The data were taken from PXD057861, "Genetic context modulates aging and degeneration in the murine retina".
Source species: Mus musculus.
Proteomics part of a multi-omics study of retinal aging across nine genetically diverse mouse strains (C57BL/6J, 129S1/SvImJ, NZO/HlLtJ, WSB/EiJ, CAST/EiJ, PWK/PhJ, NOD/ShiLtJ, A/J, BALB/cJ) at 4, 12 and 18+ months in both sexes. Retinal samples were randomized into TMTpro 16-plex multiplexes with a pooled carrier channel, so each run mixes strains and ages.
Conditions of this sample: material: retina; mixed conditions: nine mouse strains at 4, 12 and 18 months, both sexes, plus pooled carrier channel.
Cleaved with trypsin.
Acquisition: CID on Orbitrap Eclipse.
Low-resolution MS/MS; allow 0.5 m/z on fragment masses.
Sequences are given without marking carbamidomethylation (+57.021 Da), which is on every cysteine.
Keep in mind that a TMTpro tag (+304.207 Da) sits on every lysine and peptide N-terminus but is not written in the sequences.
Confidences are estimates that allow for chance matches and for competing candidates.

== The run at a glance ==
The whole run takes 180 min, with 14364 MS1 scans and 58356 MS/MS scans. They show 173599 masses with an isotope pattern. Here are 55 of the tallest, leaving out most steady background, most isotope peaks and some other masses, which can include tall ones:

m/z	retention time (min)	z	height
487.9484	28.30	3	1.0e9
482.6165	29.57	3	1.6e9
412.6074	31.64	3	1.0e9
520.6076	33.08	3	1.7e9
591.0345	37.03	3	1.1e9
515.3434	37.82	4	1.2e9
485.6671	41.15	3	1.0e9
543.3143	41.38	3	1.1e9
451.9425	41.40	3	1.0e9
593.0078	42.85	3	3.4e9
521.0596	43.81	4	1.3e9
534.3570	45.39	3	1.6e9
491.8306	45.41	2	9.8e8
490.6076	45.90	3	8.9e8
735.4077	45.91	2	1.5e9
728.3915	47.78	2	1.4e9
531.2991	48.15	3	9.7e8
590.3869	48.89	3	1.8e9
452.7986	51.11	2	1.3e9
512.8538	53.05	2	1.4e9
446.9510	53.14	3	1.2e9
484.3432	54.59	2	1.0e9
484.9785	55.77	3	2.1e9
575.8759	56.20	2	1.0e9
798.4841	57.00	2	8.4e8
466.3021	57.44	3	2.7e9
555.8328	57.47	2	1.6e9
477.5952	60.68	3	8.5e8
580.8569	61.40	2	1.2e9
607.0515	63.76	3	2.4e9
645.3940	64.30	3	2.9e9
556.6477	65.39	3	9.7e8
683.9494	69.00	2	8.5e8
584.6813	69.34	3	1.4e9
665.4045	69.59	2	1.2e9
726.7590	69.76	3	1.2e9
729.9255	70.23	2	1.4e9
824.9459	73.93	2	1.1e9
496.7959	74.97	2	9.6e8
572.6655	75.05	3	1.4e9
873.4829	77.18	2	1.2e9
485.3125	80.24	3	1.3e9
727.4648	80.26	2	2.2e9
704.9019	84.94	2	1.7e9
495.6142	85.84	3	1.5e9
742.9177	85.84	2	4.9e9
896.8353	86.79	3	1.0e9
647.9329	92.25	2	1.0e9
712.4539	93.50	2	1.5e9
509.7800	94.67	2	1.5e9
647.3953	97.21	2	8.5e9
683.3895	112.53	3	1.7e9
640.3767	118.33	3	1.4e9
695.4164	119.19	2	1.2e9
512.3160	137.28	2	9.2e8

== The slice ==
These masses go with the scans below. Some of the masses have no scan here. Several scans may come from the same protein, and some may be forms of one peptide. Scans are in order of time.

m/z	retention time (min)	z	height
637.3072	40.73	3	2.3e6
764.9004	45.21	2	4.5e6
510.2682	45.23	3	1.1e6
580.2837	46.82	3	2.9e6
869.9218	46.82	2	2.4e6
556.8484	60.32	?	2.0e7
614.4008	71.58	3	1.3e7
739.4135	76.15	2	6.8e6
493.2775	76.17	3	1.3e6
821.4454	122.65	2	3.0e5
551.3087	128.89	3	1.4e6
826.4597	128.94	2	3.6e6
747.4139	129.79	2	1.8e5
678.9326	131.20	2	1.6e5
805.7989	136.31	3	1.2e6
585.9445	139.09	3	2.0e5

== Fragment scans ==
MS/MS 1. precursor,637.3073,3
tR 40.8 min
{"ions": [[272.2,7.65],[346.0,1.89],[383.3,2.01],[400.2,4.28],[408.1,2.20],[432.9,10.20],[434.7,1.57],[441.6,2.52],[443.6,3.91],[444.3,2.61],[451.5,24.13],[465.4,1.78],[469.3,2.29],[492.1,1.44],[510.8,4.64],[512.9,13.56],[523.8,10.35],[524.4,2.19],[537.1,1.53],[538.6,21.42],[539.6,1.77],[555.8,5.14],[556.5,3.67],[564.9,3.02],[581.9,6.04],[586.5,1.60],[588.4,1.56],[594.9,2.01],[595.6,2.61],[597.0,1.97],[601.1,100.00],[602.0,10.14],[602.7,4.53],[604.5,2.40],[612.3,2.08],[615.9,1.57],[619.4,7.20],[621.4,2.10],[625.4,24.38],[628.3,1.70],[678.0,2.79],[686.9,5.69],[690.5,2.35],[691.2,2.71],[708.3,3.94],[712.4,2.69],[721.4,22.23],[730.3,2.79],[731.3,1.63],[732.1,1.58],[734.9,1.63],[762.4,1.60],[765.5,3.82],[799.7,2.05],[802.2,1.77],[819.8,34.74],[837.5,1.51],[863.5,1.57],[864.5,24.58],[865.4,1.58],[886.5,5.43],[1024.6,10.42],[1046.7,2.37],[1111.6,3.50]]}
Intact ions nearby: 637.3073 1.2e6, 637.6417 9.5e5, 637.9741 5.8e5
Suggested sequence: GGCEGVCSCTSK
Certainty: secure, 99%
From: Retinal-specific phospholipid-transporting ATPase ABCA4 (Abca4, O35600)
Peak assignments: [(432.9, "b6^2"), (451.5, "y1"), (512.9, "b7^2"), (523.8, "y6^2"), (538.6, "y2"), (539.6, "y2+i"), (556.5, "b8^2"), (621.4, "y3-18"), (686.9, "b10^2"), (708.3, "b4"), (721.4, "b11-18^2"), (765.5, "b5"), (799.7, "y4"), (864.5, "b6"), (865.4, "b6+i"), (886.5, "y5"), (1024.6, "b7"), (1046.7, "y6"), (1111.6, "b8")]

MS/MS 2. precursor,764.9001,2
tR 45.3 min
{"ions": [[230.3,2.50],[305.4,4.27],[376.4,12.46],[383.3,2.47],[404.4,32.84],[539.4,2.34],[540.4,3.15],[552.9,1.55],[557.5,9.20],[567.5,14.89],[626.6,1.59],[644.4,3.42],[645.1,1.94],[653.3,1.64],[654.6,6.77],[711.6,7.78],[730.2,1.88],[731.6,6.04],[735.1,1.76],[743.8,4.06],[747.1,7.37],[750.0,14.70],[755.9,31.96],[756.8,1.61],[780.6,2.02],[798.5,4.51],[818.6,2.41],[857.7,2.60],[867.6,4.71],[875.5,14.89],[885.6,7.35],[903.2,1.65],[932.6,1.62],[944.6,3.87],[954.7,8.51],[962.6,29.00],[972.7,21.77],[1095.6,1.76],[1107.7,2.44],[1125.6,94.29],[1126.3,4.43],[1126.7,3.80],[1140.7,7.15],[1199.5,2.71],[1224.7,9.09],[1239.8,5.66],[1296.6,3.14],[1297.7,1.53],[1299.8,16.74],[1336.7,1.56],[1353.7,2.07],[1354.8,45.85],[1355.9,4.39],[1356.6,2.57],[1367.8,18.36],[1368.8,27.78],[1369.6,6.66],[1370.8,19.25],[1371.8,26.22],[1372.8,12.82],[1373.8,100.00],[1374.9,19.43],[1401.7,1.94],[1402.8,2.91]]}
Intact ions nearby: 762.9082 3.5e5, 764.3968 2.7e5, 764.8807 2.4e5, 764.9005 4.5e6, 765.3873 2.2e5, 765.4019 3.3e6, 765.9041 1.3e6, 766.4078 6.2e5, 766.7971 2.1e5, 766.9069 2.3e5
Suggested sequence: VYSGSSSPAVDR
Certainty: secure, 99%
From: Retinal-specific phospholipid-transporting ATPase ABCA4 (Abca4, O35600)
Peak assignments: [(376.4, "a1"), (404.4, "b1"), (540.4, "y5-17"), (557.5, "y5"), (567.5, "b2"), (644.4, "y6"), (654.6, "b3"), (711.6, "b4"), (731.6, "y7"), (755.9, "parent-18^2"), (780.6, "b5-18"), (798.5, "b5"), (818.6, "y8"), (867.6, "b6-18"), (875.5, "y9"), (885.6, "b6"), (944.6, "y10-18"), (954.7, "b7-18"), (962.6, "y10"), (972.7, "b7"), (1107.7, "y11-18"), (1125.6, "y11"), (1140.7, "b9"), (1239.8, "b10"), (1336.7, "b11-18"), (1354.8, "b11"), (1355.9, "b11+i")]

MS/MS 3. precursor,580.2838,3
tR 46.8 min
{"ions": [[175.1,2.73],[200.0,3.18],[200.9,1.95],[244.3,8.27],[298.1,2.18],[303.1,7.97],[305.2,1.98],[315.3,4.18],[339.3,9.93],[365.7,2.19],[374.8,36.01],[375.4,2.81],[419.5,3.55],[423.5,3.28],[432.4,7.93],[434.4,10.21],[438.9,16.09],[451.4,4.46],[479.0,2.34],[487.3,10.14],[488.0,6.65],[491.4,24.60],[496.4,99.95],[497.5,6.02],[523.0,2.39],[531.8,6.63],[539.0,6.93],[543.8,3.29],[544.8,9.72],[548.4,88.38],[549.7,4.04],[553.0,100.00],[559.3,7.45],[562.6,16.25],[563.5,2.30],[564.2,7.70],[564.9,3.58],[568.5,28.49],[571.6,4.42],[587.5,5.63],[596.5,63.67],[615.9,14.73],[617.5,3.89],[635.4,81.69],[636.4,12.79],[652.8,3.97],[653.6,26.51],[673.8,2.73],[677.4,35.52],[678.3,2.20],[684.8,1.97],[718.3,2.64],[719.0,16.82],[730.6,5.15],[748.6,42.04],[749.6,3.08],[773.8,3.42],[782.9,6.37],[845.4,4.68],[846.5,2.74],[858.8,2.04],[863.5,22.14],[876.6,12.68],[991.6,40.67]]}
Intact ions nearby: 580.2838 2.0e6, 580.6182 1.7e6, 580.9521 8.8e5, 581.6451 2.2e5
Suggested sequence: NEEAQDLSGGMQR
Certainty: secure, 99%
From: Retinal-specific phospholipid-transporting ATPase ABCA4 (Abca4, O35600)
Peak assignments: [(339.3, "b3^2"), (374.8, "y7^2"), (432.4, "y8^2"), (434.4, "y3"), (438.9, "b5^2"), (487.3, "b6-18^2 or y9-18^2"), (491.4, "y4"), (496.4, "y9^2 or b6^2"), (548.4, "y5 or b2"), (553.0, "b7^2"), (596.5, "y11^2 or b8^2"), (615.9, "b9-18^2"), (635.4, "y6"), (636.4, "y6+i"), (653.6, "b10^2"), (677.4, "b3"), (678.3, "b3+i"), (719.0, "b11^2"), (748.6, "y7 or b4"), (863.5, "y8"), (876.6, "b5"), (991.6, "y9 or b6")]

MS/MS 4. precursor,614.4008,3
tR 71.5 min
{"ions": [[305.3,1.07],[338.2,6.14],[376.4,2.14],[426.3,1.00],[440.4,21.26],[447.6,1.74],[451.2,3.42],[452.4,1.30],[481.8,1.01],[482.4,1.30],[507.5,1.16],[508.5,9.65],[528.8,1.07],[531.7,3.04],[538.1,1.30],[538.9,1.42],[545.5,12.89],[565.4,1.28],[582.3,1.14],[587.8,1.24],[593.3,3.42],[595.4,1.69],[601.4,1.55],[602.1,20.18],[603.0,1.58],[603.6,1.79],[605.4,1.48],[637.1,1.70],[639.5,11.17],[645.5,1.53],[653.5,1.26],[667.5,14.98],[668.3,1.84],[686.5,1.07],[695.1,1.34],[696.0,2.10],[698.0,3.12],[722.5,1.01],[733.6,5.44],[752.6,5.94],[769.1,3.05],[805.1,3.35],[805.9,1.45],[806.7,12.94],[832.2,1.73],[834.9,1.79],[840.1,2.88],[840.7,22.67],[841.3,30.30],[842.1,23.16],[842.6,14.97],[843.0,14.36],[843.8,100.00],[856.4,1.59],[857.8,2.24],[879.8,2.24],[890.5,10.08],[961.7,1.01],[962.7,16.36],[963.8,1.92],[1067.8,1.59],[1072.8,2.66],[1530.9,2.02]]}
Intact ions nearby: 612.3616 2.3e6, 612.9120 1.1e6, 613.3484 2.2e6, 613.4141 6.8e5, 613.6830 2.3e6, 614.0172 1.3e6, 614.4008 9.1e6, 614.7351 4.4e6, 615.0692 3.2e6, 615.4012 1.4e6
Suggested sequence: AAKPLLMGK
Certainty: secure, 99%
From: Retinal-specific phospholipid-transporting ATPase ABCA4 (Abca4, O35600)
Peak assignments: [(376.4, "b1"), (440.4, "b3^2"), (508.5, "y2"), (545.5, "b5^2"), (602.1, "b6^2"), (639.5, "y3"), (667.5, "b7^2"), (696.0, "b8^2"), (698.0, "y7^2"), (733.6, "y8^2"), (752.6, "y4"), (879.8, "b3"), (962.7, "y6"), (963.8, "y6+i"), (1072.8, "b5-17")]

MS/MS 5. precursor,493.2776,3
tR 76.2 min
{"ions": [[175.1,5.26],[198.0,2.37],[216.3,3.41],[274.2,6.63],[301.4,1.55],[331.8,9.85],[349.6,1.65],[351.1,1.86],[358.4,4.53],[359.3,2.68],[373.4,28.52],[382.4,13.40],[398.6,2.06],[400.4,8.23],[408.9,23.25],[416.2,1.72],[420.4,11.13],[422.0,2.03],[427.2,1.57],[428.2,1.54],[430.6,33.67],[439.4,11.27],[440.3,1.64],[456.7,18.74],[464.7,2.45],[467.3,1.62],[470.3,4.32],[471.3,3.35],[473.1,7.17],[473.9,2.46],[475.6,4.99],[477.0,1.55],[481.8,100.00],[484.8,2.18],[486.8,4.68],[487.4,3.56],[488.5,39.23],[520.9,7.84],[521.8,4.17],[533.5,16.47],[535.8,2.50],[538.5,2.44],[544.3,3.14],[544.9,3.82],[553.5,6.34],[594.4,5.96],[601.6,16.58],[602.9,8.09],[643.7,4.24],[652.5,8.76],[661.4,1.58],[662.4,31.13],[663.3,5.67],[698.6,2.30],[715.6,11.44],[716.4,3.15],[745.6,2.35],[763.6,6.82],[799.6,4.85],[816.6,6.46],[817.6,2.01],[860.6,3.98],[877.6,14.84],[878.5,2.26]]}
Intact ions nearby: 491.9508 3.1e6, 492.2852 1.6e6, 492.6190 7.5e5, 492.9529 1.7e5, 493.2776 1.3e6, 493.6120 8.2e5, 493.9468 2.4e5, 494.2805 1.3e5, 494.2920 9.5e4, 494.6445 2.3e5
Suggested sequence: DIETNLDVVR
Certainty: secure, 99%
From: Retinal-specific phospholipid-transporting ATPase ABCA4 (Abca4, O35600)
Peak assignments: [(331.8, "b3^2"), (358.4, "y6^2"), (373.4, "y3"), (382.4, "b4^2"), (408.9, "y7^2"), (420.4, "b1"), (430.6, "b5-18^2"), (439.4, "b5^2"), (488.5, "y4"), (533.5, "b2"), (553.5, "b7^2"), (601.6, "y5"), (602.9, "b8^2"), (652.5, "b9^2"), (662.4, "b3"), (663.3, "b3+i"), (698.6, "y6-17"), (715.6, "y6"), (716.4, "y6+i"), (745.6, "b4-18"), (763.6, "b4"), (799.6, "y7-17"), (816.6, "y7"), (817.6, "y7+i"), (860.6, "b5-17"), (877.6, "b5"), (878.5, "b5+i")]

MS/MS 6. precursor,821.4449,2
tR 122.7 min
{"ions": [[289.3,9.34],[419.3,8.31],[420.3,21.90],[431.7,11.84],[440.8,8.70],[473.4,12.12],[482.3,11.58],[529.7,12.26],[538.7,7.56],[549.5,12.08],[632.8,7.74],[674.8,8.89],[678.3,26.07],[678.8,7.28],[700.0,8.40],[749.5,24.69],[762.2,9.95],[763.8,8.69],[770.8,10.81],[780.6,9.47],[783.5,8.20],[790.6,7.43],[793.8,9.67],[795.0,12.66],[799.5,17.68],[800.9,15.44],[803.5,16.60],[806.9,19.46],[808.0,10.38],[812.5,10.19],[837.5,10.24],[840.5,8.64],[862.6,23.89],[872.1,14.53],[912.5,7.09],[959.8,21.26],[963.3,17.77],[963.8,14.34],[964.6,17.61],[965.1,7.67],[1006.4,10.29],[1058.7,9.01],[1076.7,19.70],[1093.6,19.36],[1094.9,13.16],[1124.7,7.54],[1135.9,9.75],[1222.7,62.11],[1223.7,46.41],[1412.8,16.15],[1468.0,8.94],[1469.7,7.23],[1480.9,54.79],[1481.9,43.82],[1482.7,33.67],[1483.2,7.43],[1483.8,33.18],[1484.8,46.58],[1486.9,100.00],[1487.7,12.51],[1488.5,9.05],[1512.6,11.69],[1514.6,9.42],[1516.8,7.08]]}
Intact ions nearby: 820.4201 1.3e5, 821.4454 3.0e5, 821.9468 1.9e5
Suggested sequence: DEEALTLFLMR
Certainty: secure, 99%
From: Retinal-specific phospholipid-transporting ATPase ABCA4 (Abca4, O35600)
Peak assignments: [(289.3, "y2-17"), (419.3, "y3"), (420.3, "b1"), (549.5, "b2"), (678.3, "b3"), (749.5, "b4"), (780.6, "y6"), (812.5, "parent-18^2"), (862.6, "b5"), (1058.7, "b7-18"), (1076.7, "b7"), (1093.6, "y9"), (1222.7, "y10"), (1468.0, "b10")]

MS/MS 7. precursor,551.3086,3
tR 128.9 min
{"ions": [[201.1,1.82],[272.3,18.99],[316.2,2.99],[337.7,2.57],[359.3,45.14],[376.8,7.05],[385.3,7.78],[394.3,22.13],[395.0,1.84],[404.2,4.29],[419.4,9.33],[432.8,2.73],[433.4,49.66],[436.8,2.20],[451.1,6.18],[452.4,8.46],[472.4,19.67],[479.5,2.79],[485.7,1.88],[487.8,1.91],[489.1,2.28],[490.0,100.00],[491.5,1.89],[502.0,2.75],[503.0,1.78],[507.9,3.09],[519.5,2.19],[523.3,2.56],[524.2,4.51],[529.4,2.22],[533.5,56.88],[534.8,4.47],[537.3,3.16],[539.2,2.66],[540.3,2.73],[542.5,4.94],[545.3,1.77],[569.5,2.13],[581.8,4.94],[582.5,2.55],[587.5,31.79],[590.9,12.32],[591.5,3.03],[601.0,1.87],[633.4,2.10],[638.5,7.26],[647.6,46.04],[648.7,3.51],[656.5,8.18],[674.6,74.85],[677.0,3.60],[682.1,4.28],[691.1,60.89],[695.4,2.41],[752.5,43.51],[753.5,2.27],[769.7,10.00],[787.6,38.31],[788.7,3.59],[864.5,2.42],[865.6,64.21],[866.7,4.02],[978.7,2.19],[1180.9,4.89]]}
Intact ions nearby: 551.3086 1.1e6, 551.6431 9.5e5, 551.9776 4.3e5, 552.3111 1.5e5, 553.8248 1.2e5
Suggested sequence: FWGGILSDLSPR
Certainty: secure, 99%
From: Retinal-specific phospholipid-transporting ATPase ABCA4 (Abca4, O35600)
Peak assignments: [(272.3, "y2"), (337.7, "y6^2"), (359.3, "y3"), (394.3, "y7^2"), (433.4, "b5^2"), (452.4, "b1"), (472.4, "y4"), (479.5, "y9^2"), (490.0, "b6^2"), (507.9, "y10^2"), (533.5, "b7^2"), (569.5, "y5-18"), (587.5, "y5"), (590.9, "b8^2"), (638.5, "b2"), (647.6, "b9^2"), (656.5, "y6-18"), (674.6, "y6"), (691.1, "b10^2"), (695.4, "b3"), (752.5, "b4"), (753.5, "b4+i"), (787.6, "y7"), (788.7, "y7+i"), (865.6, "b5"), (866.7, "b5+i"), (978.7, "b6"), (1180.9, "b8")]

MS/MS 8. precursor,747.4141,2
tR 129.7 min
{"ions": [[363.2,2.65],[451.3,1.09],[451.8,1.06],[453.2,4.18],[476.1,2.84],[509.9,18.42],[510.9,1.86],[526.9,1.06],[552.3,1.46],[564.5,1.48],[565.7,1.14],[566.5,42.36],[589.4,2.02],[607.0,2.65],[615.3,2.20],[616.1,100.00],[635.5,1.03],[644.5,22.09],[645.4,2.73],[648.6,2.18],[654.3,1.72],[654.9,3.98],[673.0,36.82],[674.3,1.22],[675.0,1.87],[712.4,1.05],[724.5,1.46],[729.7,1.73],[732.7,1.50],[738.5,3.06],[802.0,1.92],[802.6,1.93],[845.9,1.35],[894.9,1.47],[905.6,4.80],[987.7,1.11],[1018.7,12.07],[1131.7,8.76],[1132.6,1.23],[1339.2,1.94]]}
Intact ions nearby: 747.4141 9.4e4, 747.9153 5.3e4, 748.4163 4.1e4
Suggested sequence: SDIGEVILVGGM
Certainty: probable, 90%
From: Stress-70 protein, mitochondrial (Hspa9, P38647)
Peak assignments: [(363.2, "y4"), (476.1, "y5"), (589.4, "y6"), (738.5, "parent-18^2"), (905.6, "b6"), (1018.7, "b7"), (1131.7, "b8"), (1132.6, "b8+i")]

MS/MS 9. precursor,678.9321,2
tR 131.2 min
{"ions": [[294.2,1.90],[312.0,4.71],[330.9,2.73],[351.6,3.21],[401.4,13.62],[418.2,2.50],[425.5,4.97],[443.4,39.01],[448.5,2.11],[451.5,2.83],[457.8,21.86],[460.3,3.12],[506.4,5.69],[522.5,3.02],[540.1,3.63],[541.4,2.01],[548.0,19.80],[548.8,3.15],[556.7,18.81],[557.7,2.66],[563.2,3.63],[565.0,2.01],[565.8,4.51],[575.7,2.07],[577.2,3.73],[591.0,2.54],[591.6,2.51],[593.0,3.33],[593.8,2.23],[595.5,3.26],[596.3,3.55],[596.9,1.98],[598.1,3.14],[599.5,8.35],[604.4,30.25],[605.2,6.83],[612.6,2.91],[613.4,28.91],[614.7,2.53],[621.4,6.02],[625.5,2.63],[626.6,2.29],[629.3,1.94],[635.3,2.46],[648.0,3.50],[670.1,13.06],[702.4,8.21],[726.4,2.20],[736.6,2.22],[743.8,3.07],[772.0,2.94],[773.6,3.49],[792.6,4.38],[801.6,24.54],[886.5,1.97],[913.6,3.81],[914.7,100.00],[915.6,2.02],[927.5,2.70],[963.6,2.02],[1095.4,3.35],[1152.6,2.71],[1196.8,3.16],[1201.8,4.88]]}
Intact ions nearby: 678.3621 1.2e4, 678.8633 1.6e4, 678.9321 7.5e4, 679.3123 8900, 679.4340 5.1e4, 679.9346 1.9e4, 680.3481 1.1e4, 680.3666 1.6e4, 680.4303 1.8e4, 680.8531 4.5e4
Suggested sequence: LFHVLPTLL
Certainty: secure, 99%
From: Retinal-specific phospholipid-transporting ATPase ABCA4 (Abca4, O35600)
Peak assignments: [(401.4, "b4^2"), (443.4, "y4"), (457.8, "b5^2"), (548.0, "b7-18^2"), (556.7, "y5"), (557.7, "y5+i"), (604.4, "b8-18^2"), (613.4, "b8^2"), (670.1, "parent-18^2"), (702.4, "b3"), (773.6, "a4"), (792.6, "y7"), (801.6, "b4"), (914.7, "b5"), (915.6, "b5+i")]

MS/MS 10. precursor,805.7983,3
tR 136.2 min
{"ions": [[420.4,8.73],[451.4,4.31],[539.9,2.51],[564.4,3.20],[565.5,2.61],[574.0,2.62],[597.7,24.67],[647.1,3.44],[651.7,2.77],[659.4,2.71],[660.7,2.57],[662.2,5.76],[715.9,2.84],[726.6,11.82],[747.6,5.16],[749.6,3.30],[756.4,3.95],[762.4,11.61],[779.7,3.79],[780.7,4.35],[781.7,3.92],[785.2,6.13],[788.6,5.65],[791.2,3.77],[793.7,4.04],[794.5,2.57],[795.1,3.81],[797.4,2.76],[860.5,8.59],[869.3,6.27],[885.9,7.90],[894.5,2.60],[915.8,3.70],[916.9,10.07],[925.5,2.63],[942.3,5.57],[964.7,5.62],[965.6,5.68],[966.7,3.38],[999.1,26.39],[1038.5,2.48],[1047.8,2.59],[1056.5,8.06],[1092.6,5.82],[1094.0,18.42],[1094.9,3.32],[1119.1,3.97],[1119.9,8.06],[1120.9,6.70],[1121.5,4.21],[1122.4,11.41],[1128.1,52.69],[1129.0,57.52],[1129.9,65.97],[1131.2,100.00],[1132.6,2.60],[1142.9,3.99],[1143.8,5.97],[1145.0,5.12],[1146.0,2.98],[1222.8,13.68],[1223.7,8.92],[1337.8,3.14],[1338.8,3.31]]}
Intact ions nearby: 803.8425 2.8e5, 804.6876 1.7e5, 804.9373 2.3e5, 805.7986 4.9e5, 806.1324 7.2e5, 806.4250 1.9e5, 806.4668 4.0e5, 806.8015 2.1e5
Relative to scan 6, the neutral mass is about 773.50 Da heavier. Recurring here: that scan's b1, y6, y9 and y10.
Suggested sequence: DILKDEEALTLFLMR
Certainty: secure, 99%
From: Retinal-specific phospholipid-transporting ATPase ABCA4 (Abca4, O35600)
Peak assignments: [(420.4, "b1"), (597.7, "b5^2"), (726.6, "b7^2"), (762.4, "b8^2"), (780.7, "y6"), (869.3, "b10^2"), (885.9, "y12^2"), (916.9, "b11-18^2"), (942.3, "y13^2"), (964.7, "y8"), (1094.0, "y9"), (1094.9, "y9+i"), (1222.8, "y10"), (1223.7, "y10+i"), (1337.8, "y11"), (1338.8, "y11+i")]

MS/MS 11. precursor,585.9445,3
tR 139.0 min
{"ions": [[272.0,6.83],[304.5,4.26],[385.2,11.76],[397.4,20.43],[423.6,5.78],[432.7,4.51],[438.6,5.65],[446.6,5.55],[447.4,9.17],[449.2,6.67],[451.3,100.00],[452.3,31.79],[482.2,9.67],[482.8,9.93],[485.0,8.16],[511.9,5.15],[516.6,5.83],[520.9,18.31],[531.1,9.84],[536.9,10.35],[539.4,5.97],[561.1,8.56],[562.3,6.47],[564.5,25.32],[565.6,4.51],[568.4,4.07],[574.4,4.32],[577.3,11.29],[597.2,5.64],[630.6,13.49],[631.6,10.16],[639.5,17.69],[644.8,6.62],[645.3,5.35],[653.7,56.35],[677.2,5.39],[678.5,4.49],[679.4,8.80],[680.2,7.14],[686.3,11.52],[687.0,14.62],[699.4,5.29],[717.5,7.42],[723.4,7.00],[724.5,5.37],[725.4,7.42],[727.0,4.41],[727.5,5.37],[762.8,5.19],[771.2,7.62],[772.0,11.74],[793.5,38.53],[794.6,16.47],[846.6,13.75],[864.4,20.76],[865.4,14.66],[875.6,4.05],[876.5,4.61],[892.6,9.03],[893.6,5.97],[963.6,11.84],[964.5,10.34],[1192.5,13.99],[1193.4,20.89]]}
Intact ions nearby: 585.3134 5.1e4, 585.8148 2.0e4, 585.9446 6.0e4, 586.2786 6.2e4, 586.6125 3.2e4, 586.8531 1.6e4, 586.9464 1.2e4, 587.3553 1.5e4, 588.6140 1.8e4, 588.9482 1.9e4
Suggested sequence: not identified

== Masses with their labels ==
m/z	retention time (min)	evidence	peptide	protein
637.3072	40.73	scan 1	GGCEGVCSCTSK	Abca4
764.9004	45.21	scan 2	VYSGSSSPAVDR	Abca4
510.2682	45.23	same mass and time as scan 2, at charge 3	VYSGSSSPAVDR	Abca4
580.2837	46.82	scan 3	NEEAQDLSGGMQR	Abca4
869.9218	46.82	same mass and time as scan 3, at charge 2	NEEAQDLSGGMQR	Abca4
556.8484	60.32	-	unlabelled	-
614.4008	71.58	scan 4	AAKPLLMGK	Abca4
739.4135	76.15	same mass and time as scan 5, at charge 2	DIETNLDVVR	Abca4
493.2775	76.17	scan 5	DIETNLDVVR	Abca4
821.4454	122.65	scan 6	DEEALTLFLMR	Abca4
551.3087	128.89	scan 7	FWGGILSDLSPR	Abca4
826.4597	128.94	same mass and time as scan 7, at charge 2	FWGGILSDLSPR	Abca4
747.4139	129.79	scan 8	SDIGEVILVGGM	Hspa9
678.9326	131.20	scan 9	LFHVLPTLL	Abca4
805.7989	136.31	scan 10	DILKDEEALTLFLMR	Abca4
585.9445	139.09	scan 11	unlabelled	-

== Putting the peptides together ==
- Scans 1, 2, 3, 4, 5, 6, 7, 9 and 10: 9 peptides of Retinal-specific phospholipid-transporting ATPase ABCA4 (Abca4, O35600). These scans cover residues 155-169, 253-261, 272-283, 389-397, 993-1002, 1056-1068, 1171-1182 and 1945-1956 of its 2310 residues.